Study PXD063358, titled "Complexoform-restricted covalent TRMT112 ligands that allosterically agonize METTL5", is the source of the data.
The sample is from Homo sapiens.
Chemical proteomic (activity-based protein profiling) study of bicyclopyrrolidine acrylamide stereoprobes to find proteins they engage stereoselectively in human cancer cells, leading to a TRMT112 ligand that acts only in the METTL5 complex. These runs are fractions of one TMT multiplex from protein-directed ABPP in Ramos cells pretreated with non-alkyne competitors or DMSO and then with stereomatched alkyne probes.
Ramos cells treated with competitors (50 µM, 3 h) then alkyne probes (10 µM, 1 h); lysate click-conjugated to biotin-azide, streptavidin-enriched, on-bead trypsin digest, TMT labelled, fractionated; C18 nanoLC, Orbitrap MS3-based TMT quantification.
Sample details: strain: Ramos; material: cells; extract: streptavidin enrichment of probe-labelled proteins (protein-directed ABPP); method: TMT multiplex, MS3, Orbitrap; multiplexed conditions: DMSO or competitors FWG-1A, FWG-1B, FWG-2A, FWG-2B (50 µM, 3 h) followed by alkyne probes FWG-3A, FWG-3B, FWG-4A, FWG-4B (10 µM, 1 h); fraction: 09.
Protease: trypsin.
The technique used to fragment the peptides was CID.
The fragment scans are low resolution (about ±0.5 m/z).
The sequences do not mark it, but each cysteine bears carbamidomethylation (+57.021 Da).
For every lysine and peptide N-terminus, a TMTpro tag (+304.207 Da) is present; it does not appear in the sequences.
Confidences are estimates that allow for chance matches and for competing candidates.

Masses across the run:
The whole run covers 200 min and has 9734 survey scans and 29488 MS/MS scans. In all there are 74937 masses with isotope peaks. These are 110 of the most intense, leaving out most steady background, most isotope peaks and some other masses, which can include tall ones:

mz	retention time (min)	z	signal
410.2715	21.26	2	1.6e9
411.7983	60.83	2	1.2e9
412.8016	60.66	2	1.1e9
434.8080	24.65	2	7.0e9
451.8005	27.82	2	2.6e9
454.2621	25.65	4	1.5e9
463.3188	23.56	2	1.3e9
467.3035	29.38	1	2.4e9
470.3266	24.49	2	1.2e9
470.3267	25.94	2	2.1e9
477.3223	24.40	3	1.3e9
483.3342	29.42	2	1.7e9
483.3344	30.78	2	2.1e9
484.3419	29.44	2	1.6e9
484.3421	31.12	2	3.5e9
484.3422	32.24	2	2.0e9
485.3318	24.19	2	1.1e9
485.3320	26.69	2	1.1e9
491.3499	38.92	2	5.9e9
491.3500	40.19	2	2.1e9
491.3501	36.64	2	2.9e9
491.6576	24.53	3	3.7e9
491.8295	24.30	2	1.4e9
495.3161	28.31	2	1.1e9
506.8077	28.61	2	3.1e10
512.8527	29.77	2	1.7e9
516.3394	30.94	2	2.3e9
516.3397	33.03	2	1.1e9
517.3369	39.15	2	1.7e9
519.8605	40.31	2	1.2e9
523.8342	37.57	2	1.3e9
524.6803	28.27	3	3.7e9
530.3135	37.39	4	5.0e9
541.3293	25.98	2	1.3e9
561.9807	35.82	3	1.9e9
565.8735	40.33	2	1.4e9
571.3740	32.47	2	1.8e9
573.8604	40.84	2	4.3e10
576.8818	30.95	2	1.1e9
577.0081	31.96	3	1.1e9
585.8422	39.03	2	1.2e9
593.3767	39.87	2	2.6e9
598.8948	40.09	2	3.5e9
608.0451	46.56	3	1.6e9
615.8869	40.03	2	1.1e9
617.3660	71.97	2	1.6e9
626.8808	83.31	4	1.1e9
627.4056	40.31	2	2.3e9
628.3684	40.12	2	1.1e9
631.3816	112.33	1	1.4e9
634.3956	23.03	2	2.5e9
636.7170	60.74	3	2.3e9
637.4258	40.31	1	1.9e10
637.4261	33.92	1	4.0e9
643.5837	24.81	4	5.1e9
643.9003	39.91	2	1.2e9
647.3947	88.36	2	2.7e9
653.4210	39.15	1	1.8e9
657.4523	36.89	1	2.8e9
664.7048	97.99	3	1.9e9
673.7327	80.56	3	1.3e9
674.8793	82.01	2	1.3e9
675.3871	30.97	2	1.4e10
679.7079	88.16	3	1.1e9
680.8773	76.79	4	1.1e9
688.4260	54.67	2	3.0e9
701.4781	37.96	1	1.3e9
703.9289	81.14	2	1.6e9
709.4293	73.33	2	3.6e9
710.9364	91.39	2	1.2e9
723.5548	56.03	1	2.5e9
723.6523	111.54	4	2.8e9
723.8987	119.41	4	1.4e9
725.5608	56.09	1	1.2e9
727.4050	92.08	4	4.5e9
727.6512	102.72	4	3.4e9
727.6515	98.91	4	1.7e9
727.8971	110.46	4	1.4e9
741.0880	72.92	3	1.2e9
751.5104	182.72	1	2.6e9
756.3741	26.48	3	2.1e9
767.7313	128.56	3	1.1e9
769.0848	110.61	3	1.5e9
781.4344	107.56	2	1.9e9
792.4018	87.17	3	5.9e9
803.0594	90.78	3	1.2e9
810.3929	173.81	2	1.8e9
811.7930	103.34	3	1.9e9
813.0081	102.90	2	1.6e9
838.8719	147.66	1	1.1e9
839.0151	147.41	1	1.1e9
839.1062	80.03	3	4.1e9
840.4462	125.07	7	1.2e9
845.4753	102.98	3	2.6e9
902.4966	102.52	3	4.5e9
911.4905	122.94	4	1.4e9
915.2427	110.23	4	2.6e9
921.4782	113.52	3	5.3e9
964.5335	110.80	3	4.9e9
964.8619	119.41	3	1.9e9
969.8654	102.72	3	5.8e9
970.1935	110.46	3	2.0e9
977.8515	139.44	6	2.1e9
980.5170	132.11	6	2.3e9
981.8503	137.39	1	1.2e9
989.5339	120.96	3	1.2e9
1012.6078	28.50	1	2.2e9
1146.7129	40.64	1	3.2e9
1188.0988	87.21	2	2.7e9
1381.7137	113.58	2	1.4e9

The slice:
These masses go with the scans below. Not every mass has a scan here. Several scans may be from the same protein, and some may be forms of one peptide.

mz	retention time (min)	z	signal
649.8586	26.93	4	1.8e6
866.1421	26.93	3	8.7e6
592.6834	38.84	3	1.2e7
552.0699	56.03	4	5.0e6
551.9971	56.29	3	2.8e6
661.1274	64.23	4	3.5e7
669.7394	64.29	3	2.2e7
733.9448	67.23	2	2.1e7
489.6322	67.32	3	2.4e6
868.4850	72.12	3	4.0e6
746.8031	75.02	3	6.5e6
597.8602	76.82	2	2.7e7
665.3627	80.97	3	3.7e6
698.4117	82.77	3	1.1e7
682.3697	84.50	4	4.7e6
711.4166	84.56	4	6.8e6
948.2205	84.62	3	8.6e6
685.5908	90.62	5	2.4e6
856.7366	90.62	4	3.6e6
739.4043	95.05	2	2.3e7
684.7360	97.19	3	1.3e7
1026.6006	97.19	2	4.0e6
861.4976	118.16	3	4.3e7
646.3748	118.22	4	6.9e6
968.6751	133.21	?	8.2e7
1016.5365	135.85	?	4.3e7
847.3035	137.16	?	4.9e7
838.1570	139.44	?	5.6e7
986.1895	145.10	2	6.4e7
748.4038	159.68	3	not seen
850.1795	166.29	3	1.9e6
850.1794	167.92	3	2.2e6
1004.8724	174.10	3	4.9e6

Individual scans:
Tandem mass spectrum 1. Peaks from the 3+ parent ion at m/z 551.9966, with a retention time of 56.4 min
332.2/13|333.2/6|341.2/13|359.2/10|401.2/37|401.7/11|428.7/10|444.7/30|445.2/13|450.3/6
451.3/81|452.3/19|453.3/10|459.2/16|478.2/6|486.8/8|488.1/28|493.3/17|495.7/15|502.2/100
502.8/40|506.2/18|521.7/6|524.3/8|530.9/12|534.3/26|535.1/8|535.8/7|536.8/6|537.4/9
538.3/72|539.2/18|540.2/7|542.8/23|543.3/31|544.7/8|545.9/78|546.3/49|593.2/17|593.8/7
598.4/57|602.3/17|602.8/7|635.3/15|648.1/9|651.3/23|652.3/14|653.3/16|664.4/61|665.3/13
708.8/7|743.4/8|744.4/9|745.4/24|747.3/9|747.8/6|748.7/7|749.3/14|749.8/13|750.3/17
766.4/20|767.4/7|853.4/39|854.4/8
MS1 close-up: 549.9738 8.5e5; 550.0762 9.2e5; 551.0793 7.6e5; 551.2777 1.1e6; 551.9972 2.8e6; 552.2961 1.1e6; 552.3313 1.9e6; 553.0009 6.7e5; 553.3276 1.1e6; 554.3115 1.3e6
Matches:
#1 FVIHSDLSK 99%
Peak assignments: 401.2 (b4++); 444.7 (b5++); 451.3 (y1+); 486.8 (y6-H2O++); 495.7 (y6++); 502.2 (b6++); 538.3 (y2+); 539.2 (y2+ isotope); 545.9 (p-H2O+++); 602.8 (b8++); 651.3 (y3+); 664.4 (b3+); 665.3 (b3+ isotope); 766.4 (y4+); 767.4 (y4+ isotope); 853.4 (y5+); 854.4 (y5+ isotope)

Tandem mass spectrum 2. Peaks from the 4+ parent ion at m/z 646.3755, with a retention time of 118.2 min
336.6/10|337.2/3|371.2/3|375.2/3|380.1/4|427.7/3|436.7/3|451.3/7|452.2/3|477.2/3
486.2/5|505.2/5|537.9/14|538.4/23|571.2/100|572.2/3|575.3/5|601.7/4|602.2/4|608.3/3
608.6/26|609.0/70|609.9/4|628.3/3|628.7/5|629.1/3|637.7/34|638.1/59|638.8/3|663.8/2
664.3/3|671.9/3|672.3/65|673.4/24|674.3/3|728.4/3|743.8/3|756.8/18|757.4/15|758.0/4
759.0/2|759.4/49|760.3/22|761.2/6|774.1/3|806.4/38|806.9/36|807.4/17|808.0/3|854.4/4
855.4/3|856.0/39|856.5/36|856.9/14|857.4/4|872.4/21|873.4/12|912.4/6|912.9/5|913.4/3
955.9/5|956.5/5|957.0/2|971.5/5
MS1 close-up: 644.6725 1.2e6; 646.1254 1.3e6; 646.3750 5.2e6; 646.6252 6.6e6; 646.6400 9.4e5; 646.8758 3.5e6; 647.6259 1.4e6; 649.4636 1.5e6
Matches:
#1 LLSRPQDVLEGVVLSPSLEAR 99%
Peak assignments: 336.6 (y6++); 375.2 (y3+); 575.3 (y5+); 672.3 (y6+); 673.4 (y6+ isotope); 756.8 (b11++); 759.4 (y7+); 760.3 (y7+ isotope); 806.4 (b12++); 856.0 (b13++); 872.4 (y8+); 873.4 (y8+ isotope); 971.5 (y9+)

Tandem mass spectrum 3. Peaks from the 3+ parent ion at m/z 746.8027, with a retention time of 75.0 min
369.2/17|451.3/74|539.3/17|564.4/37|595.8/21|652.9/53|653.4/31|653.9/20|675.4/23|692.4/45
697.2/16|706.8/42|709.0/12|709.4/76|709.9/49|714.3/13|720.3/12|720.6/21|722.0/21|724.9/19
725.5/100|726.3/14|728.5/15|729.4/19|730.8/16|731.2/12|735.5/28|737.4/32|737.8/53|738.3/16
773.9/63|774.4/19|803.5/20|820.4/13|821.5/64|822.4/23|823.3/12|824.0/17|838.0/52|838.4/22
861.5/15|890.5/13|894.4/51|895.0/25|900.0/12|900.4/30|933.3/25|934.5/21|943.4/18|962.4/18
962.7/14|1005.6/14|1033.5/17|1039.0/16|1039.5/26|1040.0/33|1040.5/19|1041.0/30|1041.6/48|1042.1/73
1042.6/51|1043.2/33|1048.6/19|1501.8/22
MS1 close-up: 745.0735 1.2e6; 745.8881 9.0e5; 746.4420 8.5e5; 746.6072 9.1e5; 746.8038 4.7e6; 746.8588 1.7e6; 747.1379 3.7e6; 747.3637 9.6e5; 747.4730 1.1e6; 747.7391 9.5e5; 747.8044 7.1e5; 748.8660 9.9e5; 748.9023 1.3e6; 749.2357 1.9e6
Matches:
#1 KPVGSLNIEQLK 99%
Peak assignments: 369.2 (b1++); 451.3 (y1+); 539.3 (b5++); 564.4 (y2+); 595.8 (b6++); 652.9 (b7++); 675.4 (y3-NH3+); 692.4 (y3+); 709.9 (b8++); 737.4 (b1+); 773.9 (b9++); 803.5 (y4-H2O+); 821.5 (y4+); 822.4 (y4+ isotope); 838.0 (b10++); 894.4 (b11++); 934.5 (y5+); 1048.6 (y6+); 1501.8 (y11+)

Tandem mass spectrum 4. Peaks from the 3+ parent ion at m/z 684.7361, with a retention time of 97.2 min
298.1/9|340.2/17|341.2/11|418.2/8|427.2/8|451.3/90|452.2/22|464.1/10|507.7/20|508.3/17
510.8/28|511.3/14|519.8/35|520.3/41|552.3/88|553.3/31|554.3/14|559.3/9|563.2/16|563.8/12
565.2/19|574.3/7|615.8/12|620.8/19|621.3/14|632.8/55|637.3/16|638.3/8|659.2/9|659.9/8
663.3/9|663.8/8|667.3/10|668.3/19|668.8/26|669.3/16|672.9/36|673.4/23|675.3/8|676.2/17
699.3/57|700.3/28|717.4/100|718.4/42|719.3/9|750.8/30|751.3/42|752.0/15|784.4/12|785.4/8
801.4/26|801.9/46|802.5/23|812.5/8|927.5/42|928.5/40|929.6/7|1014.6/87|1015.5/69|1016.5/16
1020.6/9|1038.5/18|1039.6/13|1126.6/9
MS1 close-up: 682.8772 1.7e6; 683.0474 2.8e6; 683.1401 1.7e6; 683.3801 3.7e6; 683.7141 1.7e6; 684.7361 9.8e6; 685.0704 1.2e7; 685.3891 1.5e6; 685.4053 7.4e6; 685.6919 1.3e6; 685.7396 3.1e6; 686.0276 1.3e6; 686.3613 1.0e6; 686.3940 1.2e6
Matches:
#1 INGQPISPELFTK 99%
Peak assignments: 418.2 (b1+); 451.3 (y1+); 452.2 (y1+ isotope); 507.7 (b7++); 510.8 (y6-H2O++); 520.3 (y6++); 552.3 (y2+); 553.3 (y2+ isotope); 563.2 (y7++); 620.8 (b9++); 668.3 (y9++ or b10-H2O++); 699.3 (y3+); 717.4 (b4+); 718.4 (b4+ isotope); 751.3 (b11++); 801.9 (b12++); 812.5 (y4+); 927.5 (b6+); 1014.6 (b7+); 1015.5 (b7+ isotope); 1020.6 (y6-H2O+); 1038.5 (y6+); 1039.6 (y6+ isotope)

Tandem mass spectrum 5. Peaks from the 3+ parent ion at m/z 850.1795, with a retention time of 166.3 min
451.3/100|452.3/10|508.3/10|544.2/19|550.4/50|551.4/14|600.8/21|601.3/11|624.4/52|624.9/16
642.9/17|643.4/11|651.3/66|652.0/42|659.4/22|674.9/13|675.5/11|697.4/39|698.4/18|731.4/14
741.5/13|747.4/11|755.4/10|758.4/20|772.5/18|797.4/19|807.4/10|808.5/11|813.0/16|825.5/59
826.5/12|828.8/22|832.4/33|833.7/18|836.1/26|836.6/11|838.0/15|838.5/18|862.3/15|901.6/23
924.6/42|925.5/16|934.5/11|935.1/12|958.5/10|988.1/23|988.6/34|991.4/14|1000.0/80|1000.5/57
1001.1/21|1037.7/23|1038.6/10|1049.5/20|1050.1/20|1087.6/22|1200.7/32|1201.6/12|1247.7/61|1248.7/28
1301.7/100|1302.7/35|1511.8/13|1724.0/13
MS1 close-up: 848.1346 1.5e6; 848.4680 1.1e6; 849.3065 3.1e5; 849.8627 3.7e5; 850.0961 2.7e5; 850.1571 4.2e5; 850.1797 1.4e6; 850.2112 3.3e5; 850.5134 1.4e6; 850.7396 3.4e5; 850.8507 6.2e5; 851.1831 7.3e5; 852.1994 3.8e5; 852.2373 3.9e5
Matches:
#1 GLLALEGELTPILVQM[Oxidation]VK 99%
Peak assignments: 451.3 (y1+); 452.3 (y1+ isotope); 550.4 (y2+); 551.4 (y2+ isotope); 600.8 (b9++); 624.4 (y8++); 651.3 (b10++); 659.4 (b4+); 674.9 (y9++); 697.4 (y3+); 698.4 (y3+ isotope); 731.4 (y10++); 772.5 (b5+); 807.4 (y4-H2O+); 808.5 (y4-NH3+); 813.0 (b13++); 825.5 (y4+); 826.5 (y4+ isotope); 901.6 (b6+); 924.6 (y5+); 925.5 (y5+ isotope); 958.5 (b7+); 1000.0 (b16++); 1037.7 (y6+); 1038.6 (y6+ isotope); 1050.1 (b17++); 1087.6 (b8+); 1200.7 (b9+); 1201.6 (b9+ isotope); 1247.7 (y8+); 1248.7 (y8+ isotope); 1301.7 (b10+); 1302.7 (b10+ isotope); 1511.8 (b12+); 1724.0 (b14+)

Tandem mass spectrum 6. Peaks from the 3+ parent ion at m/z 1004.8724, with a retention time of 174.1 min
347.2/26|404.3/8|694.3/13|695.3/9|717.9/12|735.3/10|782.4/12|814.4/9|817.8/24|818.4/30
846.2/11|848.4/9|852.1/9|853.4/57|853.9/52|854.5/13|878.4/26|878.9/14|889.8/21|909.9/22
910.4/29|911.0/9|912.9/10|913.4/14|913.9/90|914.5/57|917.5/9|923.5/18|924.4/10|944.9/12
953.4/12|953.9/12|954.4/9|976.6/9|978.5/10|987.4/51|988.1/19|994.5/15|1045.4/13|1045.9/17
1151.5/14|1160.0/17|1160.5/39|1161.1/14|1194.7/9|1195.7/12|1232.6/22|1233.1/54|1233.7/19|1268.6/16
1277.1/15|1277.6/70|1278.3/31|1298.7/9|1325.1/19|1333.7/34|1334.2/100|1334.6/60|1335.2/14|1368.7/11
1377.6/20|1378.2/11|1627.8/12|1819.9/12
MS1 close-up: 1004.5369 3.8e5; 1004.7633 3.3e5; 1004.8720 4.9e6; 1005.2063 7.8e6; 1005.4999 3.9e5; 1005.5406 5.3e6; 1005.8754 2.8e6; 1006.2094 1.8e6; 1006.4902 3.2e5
Matches:
#1 VVAQGTGSTTDLEAALSIAQTYALSQL 90%
Peak assignments: 347.2 (y3+); 404.3 (b1+); 694.3 (y6+); 782.4 (b13++); 818.4 (b14++); 853.4 (b15++); 910.4 (b16++); 917.5 (b7+); 923.5 (y8+); 924.4 (y8+ isotope); 953.9 (b17++); 976.6 (y9-H2O+ or a8+); 994.5 (y9+); 1045.9 (b19++); 1160.5 (b21++); 1194.7 (y11+); 1277.6 (b23++); 1334.2 (b24++); 1377.6 (b25++)

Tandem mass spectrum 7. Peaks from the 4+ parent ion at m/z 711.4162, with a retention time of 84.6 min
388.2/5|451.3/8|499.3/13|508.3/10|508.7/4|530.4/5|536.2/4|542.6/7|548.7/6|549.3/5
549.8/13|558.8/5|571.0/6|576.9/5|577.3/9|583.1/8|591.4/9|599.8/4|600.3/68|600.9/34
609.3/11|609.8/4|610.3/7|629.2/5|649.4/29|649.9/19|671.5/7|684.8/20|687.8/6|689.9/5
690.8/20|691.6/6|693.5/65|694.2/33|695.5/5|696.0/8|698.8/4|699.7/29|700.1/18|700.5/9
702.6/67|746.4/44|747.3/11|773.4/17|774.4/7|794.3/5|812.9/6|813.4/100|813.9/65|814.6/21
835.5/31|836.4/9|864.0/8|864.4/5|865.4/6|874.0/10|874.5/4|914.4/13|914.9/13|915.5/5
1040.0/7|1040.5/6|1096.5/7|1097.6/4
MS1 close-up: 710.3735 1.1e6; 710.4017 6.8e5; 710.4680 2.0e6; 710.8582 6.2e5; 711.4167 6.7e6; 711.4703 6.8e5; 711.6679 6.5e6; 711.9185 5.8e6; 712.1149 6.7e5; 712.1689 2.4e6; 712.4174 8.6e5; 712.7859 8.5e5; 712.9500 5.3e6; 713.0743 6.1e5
Matches:
#1 GSSPLPTATTPKPLIPTEASIR 90%
Peak assignments: 508.3 (a3+ or b8++); 536.2 (b3+); 700.1 (y17+++); 746.4 (b5+); 747.3 (b5+ isotope); 773.4 (y7+); 774.4 (y7+ isotope); 813.4 (y12++); 864.0 (y13++); 874.0 (b12++); 914.9 (y14++)

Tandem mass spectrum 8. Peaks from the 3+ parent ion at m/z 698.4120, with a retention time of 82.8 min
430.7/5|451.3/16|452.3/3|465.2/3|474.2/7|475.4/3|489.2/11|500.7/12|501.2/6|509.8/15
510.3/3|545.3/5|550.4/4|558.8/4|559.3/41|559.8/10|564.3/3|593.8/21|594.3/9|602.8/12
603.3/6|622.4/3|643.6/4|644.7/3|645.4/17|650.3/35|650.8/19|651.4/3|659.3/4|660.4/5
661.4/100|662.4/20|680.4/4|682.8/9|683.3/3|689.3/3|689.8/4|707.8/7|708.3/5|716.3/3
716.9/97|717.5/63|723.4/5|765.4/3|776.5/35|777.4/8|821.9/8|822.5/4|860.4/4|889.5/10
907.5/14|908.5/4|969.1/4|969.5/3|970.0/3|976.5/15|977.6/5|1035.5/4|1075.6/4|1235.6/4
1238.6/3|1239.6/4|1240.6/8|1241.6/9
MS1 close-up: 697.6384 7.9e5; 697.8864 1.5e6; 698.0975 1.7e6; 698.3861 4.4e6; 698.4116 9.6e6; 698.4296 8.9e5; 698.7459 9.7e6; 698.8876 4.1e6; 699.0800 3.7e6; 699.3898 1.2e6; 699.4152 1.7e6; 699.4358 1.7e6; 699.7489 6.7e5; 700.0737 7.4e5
Matches:
#1 SIAFHSAVSLDPIK 99%
Peak assignments: 430.7 (b5++); 451.3 (y1+); 452.3 (y1+ isotope); 474.2 (b6++); 489.2 (y6++); 500.7 (b7-H2O++ or y11-H2O+++); 509.8 (b7++); 559.3 (b8++); 564.3 (y2+); 593.8 (b9-H2O++); 602.8 (b9++); 650.3 (b10-H2O++); 661.4 (y3+); 662.4 (y3+ isotope); 716.9 (b11++); 723.4 (b4+); 765.4 (b12++); 776.5 (y4+); 777.4 (y4+ isotope); 821.9 (b13++); 860.4 (b5+); 889.5 (y5+); 976.5 (y6+); 977.6 (y6+ isotope); 1075.6 (y7+)

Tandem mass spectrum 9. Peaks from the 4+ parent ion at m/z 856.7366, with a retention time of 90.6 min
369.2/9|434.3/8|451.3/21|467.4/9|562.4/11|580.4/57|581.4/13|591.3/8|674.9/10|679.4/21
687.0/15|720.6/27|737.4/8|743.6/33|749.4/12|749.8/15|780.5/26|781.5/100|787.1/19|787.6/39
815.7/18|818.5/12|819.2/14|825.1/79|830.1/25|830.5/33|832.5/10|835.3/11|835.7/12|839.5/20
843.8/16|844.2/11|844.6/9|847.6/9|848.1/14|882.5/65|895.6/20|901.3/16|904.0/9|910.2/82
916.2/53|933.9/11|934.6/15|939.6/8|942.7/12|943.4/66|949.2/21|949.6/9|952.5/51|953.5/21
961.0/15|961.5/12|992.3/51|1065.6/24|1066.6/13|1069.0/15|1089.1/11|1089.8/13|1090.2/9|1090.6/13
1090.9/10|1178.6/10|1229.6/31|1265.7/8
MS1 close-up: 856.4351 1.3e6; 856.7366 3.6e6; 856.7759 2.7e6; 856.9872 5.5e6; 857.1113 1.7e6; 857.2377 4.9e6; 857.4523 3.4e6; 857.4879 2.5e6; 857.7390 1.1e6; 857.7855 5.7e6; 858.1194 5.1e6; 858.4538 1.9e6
Matches:
#1 KPVVCGVSSLGIDHTSLLGDTVEK 99%
Peak assignments: 369.2 (b1++); 434.3 (y1-NH3+); 451.3 (y1+); 467.4 (b3++); 580.4 (y2+); 581.4 (y2+ isotope); 674.9 (b7++); 679.4 (y3+); 780.5 (y4+); 787.6 (b17+++); 818.5 (b10++); 825.1 (b18+++); 882.5 (b20+++); 895.6 (y5+); 904.0 (b12++); 916.2 (b21+++); 934.6 (y6-H2O+); 952.5 (y6+); 953.5 (y6+ isotope); 961.0 (b13++); 992.3 (b23+++); 1065.6 (y7+); 1066.6 (y7+ isotope); 1178.6 (y8+); 1265.7 (y9+)

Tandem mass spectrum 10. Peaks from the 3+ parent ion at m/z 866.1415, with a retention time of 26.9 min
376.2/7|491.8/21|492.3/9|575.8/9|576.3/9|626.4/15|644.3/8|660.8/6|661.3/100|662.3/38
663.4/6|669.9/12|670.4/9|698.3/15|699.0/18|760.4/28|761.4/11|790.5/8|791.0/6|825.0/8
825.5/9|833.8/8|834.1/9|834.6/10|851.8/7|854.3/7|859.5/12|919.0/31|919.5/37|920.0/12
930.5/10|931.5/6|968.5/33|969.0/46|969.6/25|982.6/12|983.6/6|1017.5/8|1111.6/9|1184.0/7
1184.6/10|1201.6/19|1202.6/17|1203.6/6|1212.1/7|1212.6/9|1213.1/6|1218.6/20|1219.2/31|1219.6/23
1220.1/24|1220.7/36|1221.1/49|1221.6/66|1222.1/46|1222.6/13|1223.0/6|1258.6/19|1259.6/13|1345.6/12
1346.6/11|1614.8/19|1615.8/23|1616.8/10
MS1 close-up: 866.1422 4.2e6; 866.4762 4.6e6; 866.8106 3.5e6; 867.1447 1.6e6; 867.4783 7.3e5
Matches:
#1 ASSKPATSGPSSAVVPNTSSR 99%
Peak assignments: 376.2 (b1+); 491.8 (b4++); 575.8 (b6++); 626.4 (b7++); 644.3 (y6-NH3+); 661.3 (y6+); 662.3 (y6+ isotope); 669.9 (b8++); 698.3 (b9++); 760.4 (y7+); 761.4 (y7+ isotope); 790.5 (b11++); 825.0 (b12-H2O++); 834.1 (b12++); 859.5 (y8+); 919.5 (b14++); 930.5 (y9+); 931.5 (y9+ isotope); 969.0 (b15++); 982.6 (b4+); 983.6 (b4+ isotope); 1017.5 (y10+); 1111.6 (y20++); 1184.6 (y12-NH3+); 1201.6 (y12+); 1202.6 (y12+ isotope); 1212.1 (b20++); 1258.6 (y13+); 1259.6 (y13+ isotope); 1345.6 (y14+); 1346.6 (y14+ isotope); 1614.8 (y17+); 1615.8 (y17+ isotope)

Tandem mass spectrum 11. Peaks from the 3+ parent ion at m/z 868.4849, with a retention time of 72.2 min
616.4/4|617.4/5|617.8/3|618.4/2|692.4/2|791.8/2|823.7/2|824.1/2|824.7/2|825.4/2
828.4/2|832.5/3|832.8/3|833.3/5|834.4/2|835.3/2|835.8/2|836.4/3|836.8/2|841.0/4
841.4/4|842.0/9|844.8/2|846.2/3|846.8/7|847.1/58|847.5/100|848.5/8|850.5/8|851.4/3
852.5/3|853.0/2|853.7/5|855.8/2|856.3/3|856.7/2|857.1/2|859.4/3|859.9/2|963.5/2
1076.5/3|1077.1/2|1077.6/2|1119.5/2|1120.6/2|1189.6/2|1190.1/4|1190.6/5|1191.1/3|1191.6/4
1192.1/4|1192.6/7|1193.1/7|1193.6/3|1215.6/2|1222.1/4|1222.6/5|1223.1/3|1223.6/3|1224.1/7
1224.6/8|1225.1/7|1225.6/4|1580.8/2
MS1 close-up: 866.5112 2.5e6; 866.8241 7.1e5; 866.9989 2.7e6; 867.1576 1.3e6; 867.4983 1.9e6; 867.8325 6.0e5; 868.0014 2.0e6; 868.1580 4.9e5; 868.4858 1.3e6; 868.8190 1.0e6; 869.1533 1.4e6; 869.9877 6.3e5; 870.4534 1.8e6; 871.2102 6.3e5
Matches:
#1 M[Oxidation]LNTLQTNAGYLEQVKR 90%
Peak assignments: 847.1 (y12-H2O++)

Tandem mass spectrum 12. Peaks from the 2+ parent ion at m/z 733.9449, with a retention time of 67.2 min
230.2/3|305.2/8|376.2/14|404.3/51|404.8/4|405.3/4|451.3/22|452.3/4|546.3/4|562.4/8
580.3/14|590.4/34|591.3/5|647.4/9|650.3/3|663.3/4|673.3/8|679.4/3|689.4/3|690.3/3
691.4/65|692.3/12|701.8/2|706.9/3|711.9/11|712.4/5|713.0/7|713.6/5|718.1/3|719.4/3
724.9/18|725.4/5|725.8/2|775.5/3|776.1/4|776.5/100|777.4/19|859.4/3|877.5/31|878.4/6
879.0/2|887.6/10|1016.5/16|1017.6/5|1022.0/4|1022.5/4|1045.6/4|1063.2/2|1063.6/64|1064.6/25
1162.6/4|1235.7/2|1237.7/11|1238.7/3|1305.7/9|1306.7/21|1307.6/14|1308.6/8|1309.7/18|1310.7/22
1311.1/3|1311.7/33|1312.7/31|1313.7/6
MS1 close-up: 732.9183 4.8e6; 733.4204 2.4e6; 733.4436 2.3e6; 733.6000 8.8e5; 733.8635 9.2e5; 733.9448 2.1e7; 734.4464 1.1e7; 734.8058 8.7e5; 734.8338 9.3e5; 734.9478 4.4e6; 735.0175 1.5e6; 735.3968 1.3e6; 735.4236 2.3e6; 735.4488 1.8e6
Matches:
#1 VWTPVEK 99%
Peak assignments: 376.2 (a1+); 404.3 (b1+); 451.3 (y1+); 452.3 (y1+ isotope); 580.3 (y2+); 590.4 (b2+); 591.3 (b2+ isotope); 663.3 (a3+); 673.3 (b3-H2O+); 679.4 (y3+); 691.4 (b3+); 692.3 (b3+ isotope); 724.9 (p-H2O++); 776.5 (y4+); 777.4 (y4+ isotope); 877.5 (y5+); 878.4 (y5+ isotope); 887.6 (b5+); 1016.5 (b6+); 1017.6 (b6+ isotope); 1045.6 (y6-H2O+); 1063.6 (y6+); 1064.6 (y6+ isotope)

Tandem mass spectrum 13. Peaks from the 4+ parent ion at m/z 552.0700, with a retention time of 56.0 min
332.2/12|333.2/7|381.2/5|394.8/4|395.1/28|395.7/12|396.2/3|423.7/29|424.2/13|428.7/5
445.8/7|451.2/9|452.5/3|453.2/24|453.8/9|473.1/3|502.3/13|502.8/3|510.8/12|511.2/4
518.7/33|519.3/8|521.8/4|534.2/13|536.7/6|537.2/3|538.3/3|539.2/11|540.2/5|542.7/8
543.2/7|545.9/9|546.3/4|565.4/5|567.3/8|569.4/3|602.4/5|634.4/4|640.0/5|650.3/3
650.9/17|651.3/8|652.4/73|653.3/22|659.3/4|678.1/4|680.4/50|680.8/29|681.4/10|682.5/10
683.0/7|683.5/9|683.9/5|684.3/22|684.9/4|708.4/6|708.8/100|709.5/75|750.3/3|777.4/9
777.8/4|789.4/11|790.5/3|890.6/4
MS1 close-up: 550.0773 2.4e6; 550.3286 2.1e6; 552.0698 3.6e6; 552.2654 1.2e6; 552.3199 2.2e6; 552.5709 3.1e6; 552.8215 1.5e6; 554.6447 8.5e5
Matches:
#1 SFLHGPELDKGQLR 99%
Peak assignments: 395.1 (b4++); 423.7 (b5++); 453.2 (y5++); 510.8 (y6++); 518.7 (y11+++); 539.2 (b2+); 540.2 (b2+ isotope); 567.3 (y7++); 650.9 (b9++); 652.4 (b3+); 653.3 (b3+ isotope); 680.4 (y9++); 708.8 (y10++); 777.4 (y11++); 789.4 (b4+); 790.5 (b4+ isotope)

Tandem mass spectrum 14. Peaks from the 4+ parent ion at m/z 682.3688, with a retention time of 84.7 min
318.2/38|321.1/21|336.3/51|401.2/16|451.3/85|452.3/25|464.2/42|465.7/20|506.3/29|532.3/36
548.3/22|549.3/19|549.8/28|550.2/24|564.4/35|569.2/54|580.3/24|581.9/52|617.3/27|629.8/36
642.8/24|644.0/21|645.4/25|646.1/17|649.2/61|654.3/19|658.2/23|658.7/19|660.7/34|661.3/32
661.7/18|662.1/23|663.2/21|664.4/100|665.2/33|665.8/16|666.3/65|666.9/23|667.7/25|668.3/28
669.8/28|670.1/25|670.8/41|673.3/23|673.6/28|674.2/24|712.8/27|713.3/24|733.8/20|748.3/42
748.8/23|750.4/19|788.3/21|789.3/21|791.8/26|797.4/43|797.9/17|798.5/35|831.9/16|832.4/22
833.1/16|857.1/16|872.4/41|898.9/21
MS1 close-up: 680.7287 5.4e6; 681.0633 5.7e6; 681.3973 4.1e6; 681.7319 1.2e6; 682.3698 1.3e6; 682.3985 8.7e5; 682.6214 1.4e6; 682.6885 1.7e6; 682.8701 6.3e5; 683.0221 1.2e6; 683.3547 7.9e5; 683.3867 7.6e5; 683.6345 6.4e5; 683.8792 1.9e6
Matches: unassigned

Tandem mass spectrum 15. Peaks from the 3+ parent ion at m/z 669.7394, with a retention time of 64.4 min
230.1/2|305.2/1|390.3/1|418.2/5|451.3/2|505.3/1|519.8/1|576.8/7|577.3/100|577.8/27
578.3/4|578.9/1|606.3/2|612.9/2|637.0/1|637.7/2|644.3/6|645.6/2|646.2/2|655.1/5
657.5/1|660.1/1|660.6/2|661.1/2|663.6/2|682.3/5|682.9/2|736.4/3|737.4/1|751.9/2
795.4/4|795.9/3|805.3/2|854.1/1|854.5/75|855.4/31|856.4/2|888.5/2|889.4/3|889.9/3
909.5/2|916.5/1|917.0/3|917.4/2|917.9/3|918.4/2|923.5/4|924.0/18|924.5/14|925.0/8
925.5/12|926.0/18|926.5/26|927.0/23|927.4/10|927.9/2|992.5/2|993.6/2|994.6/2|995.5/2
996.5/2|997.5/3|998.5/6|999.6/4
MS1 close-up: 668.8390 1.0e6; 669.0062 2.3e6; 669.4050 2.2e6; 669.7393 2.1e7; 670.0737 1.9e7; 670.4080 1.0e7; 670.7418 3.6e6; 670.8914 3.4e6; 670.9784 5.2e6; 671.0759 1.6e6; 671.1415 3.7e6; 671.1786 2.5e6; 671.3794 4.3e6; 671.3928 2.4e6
Matches:
#1 LSTKDPLPTIASR 99%
Peak assignments: 418.2 (b1+); 577.3 (b5++); 644.3 (y6+); 682.3 (b7++); 795.4 (y12++); 854.5 (y8+); 855.4 (y8+ isotope); 917.0 (b12++)

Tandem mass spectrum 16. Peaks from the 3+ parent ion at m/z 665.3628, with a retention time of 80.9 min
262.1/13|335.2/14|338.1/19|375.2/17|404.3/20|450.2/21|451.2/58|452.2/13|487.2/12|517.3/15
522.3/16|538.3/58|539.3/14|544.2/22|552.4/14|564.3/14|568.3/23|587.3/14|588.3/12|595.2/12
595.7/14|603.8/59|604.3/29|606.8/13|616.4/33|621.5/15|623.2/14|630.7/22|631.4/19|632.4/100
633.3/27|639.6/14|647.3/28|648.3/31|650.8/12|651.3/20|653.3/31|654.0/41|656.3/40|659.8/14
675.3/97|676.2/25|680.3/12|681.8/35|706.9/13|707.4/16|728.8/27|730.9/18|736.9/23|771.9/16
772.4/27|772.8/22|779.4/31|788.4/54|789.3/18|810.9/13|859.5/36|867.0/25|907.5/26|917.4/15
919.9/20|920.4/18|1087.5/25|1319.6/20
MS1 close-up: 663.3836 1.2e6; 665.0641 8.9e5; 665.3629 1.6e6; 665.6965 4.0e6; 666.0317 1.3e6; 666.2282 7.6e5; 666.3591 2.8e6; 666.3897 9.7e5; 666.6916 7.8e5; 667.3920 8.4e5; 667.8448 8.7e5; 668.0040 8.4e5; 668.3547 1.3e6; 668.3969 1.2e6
Matches:
#1 VLDFQNNAIHYISR 99%
Peak assignments: 262.1 (y2+); 338.1 (y5++); 375.2 (y3+); 404.3 (b1+); 487.2 (y8++); 517.3 (b2+); 538.3 (y4+); 539.3 (y4+ isotope); 544.2 (y9++); 568.3 (b7++); 603.8 (b8++); 632.4 (b3+); 633.3 (b3+ isotope); 675.3 (y5+); 676.2 (y5+ isotope); 681.8 (y11++); 728.8 (b10++); 779.4 (b4+); 788.4 (y6+); 789.3 (y6+ isotope); 810.9 (b11++); 859.5 (y7+); 867.0 (b12++); 907.5 (b5+); 1087.5 (y9+); 1319.6 (b9+)

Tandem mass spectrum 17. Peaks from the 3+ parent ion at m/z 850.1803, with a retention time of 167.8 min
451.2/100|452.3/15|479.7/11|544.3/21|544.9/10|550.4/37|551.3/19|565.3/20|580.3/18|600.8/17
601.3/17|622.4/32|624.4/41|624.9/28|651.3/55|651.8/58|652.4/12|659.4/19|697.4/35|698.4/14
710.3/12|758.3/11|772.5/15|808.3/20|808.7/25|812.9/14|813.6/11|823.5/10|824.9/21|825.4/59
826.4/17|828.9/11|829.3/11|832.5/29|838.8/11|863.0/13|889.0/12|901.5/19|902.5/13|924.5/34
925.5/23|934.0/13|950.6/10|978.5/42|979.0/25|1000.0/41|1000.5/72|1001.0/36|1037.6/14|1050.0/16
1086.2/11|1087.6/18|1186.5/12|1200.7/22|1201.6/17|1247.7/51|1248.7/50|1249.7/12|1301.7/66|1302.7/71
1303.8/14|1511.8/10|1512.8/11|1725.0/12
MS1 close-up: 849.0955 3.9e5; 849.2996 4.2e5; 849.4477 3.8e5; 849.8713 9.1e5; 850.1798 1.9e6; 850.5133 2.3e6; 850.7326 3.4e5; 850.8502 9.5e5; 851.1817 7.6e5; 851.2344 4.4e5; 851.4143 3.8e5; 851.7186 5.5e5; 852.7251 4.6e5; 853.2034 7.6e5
The same precursor as scan 5, but 2 min later. Recurring here: that scan's y1+, y2+, y3+, y4+, y5+, y6+, y8+ and y8++.
Matches:
#1 GLLALEGELTPILVQM[Oxidation]VK 99%
Peak assignments: 451.2 (y1+); 452.3 (y1+ isotope); 550.4 (y2+); 600.8 (b9++); 624.4 (y8++); 651.8 (b10++); 659.4 (b4+); 697.4 (y3+); 698.4 (y3+ isotope); 772.5 (b5+); 812.9 (b13++); 824.9 (y12++); 825.4 (y4+); 826.4 (y4+ isotope); 863.0 (b14++); 889.0 (y13++); 901.5 (b6+); 902.5 (b6+ isotope); 924.5 (y5+); 925.5 (y5+ isotope); 1000.5 (b16++); 1037.6 (y6+); 1050.0 (b17++); 1087.6 (b8+); 1200.7 (b9+); 1201.6 (b9+ isotope); 1247.7 (y8+); 1248.7 (y8+ isotope); 1301.7 (b10+); 1511.8 (b12+); 1512.8 (b12+ isotope)

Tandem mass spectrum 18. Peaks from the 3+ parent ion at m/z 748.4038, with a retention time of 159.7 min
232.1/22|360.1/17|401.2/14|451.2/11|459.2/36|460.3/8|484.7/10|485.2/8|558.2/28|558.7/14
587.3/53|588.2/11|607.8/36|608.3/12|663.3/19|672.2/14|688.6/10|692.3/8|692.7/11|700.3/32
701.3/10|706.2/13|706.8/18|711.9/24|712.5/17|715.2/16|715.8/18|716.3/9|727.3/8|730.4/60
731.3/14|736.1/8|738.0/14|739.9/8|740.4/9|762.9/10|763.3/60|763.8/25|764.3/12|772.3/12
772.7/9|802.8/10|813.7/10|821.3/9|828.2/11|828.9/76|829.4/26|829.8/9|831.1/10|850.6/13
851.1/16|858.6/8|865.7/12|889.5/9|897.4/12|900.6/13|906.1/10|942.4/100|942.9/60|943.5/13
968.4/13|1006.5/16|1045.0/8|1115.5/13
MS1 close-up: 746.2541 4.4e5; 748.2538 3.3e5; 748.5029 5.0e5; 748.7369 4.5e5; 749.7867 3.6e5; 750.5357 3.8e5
Matches:
#1 SQDYVAFVESLLQVQGR 99%
Peak assignments: 232.1 (y2+); 360.1 (y3+); 451.2 (y8++); 459.2 (y4+); 460.3 (y4+ isotope); 485.2 (b6++); 587.3 (y5+); 588.2 (y5+ isotope); 607.8 (b8++); 663.3 (b9-H2O++); 700.3 (y6+); 701.3 (y6+ isotope); 706.8 (b10-H2O++); 715.8 (b10++); 763.3 (b11-H2O++); 772.3 (b11++); 828.9 (b12++); 897.4 (b5+); 900.6 (y8+); 942.4 (b14++); 968.4 (b6+); 1006.5 (b15++); 1115.5 (b7+)

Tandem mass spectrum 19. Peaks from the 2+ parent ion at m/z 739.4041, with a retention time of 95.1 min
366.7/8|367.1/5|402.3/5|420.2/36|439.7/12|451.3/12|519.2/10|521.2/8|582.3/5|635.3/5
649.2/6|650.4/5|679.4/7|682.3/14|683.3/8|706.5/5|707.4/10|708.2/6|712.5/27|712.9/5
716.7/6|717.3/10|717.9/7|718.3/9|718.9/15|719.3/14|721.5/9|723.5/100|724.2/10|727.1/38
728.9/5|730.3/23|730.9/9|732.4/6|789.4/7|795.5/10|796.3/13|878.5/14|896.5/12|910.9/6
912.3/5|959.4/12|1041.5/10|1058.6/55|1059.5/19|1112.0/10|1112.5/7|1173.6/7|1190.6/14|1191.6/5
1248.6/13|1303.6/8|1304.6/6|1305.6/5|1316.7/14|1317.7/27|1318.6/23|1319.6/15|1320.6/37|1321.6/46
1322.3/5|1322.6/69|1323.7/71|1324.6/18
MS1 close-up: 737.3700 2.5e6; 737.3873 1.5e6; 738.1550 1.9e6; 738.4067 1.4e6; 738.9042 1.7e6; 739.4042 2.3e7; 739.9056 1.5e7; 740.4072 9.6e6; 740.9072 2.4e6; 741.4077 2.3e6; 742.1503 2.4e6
Matches:
#1 DVYLTYMLR 99%
Peak assignments: 402.3 (y3-NH3+); 420.2 (b1+); 519.2 (b2+); 582.3 (y4+); 682.3 (b3+); 683.3 (y5+); 730.3 (p-H2O++); 795.5 (b4+); 796.3 (y6+); 878.5 (b5-H2O+); 896.5 (b5+); 959.4 (y7+); 1041.5 (b6-H2O+ or y8-NH3+); 1058.6 (y8+); 1173.6 (b7-NH3+); 1190.6 (b7+); 1191.6 (b7+ isotope); 1303.6 (b8+); 1304.6 (b8+ isotope)

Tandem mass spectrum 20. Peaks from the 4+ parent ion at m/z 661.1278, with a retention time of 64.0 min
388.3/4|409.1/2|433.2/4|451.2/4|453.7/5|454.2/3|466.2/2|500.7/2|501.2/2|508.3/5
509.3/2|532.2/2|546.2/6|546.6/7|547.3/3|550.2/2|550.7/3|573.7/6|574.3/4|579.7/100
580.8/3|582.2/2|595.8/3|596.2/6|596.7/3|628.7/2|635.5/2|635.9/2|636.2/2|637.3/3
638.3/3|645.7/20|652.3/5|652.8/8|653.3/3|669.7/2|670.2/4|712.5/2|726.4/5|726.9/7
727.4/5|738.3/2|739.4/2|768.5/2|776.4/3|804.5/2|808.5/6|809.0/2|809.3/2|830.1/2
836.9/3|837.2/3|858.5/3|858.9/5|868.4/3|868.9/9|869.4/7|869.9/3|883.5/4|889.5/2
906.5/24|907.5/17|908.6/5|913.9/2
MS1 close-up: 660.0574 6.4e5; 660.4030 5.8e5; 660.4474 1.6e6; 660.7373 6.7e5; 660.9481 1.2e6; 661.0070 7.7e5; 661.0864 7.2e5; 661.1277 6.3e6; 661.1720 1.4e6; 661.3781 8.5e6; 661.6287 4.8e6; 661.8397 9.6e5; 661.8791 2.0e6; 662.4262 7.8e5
Matches:
#1 LHFDNCVLKPATEGK 99%
Peak assignments: 451.2 (y1+); 508.3 (y2+); 509.3 (y2+ isotope); 579.7 (b9+++); 637.3 (y3+); 868.9 (b9++); 906.5 (y6+); 907.5 (y6+ isotope)

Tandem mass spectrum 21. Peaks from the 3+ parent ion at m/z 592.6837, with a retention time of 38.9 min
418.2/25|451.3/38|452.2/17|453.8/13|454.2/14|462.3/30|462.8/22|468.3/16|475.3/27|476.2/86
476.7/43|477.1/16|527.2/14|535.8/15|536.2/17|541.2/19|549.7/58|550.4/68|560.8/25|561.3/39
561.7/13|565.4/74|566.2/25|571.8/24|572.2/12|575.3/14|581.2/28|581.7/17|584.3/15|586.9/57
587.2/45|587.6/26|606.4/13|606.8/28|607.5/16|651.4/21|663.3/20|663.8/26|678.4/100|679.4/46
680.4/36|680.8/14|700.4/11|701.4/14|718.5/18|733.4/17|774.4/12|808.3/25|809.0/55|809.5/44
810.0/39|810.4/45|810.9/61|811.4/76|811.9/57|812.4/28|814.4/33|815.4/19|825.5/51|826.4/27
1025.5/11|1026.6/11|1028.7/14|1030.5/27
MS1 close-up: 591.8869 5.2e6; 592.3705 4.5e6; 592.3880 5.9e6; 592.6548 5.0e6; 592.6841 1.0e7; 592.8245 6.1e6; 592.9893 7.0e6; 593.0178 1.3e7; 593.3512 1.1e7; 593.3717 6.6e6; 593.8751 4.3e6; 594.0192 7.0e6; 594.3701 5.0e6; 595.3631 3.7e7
Matches:
#1 AVPQNHFLNK 99%
Peak assignments: 451.3 (y1+); 475.3 (b2+); 476.2 (b6++); 549.7 (b7++); 565.4 (y2+); 566.2 (y2+ isotope); 586.9 (p-H2O+++); 606.8 (b8++); 651.4 (y8++); 663.8 (b9++); 678.4 (y3+); 679.4 (y3+ isotope); 700.4 (b4+); 701.4 (y9++); 814.4 (b5+); 815.4 (b5+ isotope); 825.5 (y4+); 826.4 (y4+ isotope)

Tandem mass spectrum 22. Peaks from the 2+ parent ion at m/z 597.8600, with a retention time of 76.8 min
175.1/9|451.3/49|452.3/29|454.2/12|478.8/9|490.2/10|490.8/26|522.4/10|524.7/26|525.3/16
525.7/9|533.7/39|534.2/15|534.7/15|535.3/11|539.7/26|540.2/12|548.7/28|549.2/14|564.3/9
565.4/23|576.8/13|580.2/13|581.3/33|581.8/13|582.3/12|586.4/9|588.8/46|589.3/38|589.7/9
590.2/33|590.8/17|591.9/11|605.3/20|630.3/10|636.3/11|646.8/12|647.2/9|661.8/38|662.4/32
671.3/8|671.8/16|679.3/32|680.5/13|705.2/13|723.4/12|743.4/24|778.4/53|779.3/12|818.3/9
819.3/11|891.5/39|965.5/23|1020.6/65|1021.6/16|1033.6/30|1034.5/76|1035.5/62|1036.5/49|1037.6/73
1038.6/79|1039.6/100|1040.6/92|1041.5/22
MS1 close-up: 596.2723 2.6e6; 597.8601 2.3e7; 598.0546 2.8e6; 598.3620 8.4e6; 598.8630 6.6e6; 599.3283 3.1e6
Matches:
#1 FLNVIER 98%
Peak assignments: 175.1 (y1+); 452.3 (b1+); 565.4 (b2+); 588.8 (p-H2O++); 630.3 (y5+); 662.4 (b3-NH3+); 679.3 (b3+); 680.5 (b3+ isotope); 743.4 (y6+); 778.4 (b4+); 779.3 (b4+ isotope); 891.5 (b5+); 1020.6 (b6+); 1021.6 (b6+ isotope)

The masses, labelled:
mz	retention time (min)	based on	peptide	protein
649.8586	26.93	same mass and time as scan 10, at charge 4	ASSKPATSGPSSAVVPNTSSR	PPIP5K2
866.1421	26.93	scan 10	ASSKPATSGPSSAVVPNTSSR	PPIP5K2
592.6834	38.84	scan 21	AVPQNHFLNK	CKAP2L
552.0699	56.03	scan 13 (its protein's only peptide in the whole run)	SFLHGPELDKGQLR	CD70 (rests on one peptide)
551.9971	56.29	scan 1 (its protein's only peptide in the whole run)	FVIHSDLSK	TUBGCP5 (rests on one peptide)
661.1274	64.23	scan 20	LHFDNCVLKPATEGK	ATAD3B
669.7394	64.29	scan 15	LSTKDPLPTIASR	MRPL37
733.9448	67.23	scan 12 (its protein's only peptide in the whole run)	VWTPVEK	FAM53B (rests on one peptide)
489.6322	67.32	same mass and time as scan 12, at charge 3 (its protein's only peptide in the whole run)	VWTPVEK	FAM53B (rests on one peptide)
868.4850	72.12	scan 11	M[Oxidation]LNTLQTNAGYLEQVKR	FPGS
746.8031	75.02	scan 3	KPVGSLNIEQLK	CKAP2L
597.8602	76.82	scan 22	FLNVIER	KDM4B
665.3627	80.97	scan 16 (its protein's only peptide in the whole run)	VLDFQNNAIHYISR	CD180 (rests on one peptide)
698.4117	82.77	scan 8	SIAFHSAVSLDPIK	STRAP
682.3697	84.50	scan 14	unknown	-
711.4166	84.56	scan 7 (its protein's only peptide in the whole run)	GSSPLPTATTPKPLIPTEASIR	MSTO1 (rests on one peptide)
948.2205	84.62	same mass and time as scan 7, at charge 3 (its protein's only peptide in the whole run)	GSSPLPTATTPKPLIPTEASIR	MSTO1 (rests on one peptide)
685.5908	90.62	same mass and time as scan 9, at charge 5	KPVVCGVSSLGIDHTSLLGDTVEK	FPGS
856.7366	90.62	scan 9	KPVVCGVSSLGIDHTSLLGDTVEK	FPGS
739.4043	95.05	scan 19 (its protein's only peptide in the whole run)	DVYLTYMLR	TRABD (rests on one peptide)
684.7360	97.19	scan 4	INGQPISPELFTK	FPGS
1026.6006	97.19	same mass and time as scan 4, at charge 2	INGQPISPELFTK	FPGS
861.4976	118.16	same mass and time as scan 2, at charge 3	LLSRPQDVLEGVVLSPSLEAR	ATAD3B (or a close relative)
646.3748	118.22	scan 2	LLSRPQDVLEGVVLSPSLEAR	ATAD3B (or a close relative)
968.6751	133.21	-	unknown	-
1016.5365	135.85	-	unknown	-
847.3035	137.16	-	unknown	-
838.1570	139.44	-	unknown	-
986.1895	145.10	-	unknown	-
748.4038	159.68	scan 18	SQDYVAFVESLLQVQGR	KDM4B
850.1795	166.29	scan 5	GLLALEGELTPILVQM[Oxidation]VK	PPIP5K2 (or a close relative)
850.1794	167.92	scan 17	GLLALEGELTPILVQM[Oxidation]VK	PPIP5K2 (or a close relative)
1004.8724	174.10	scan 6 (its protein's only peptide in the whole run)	VVAQGTGSTTDLEAALSIAQTYALSQL	AARS2 (rests on one peptide)

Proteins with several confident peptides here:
- Scans 2 and 20: 2 peptides of ATPase family AAA domain-containing protein 3B (ATAD3B, Q5T9A4). These scans cover residues 307-327 and 487-501 of its 648 residues. 1 of the peptides could also come from a close relative.
- Scans 3 and 21: 2 peptides of Cytoskeleton-associated protein 2-like (CKAP2L, Q8IYA6). These scans cover residues 137-148 and 425-434 of its 745 residues.
- Scans 4, 9 and 11: 3 peptides of Folylpolyglutamate synthase, mitochondrial (FPGS, Q05932). These scans cover residues 51-67, 142-154 and 215-238 of its 587 residues.
- Scans 5, 10 and 17: 2 peptides of Inositol hexakisphosphate and diphosphoinositol-pentakisphosphate kinase 2 (PPIP5K2, O43314). These scans cover residues 580-597 and 1202-1222 of its 1243 residues. 1 of the peptides could also come from a close relative.
- Scans 18 and 22: 2 peptides of Lysine-specific demethylase 4B (KDM4B, O94953). These scans cover residues 829-835 and 1075-1091 of its 1096 residues.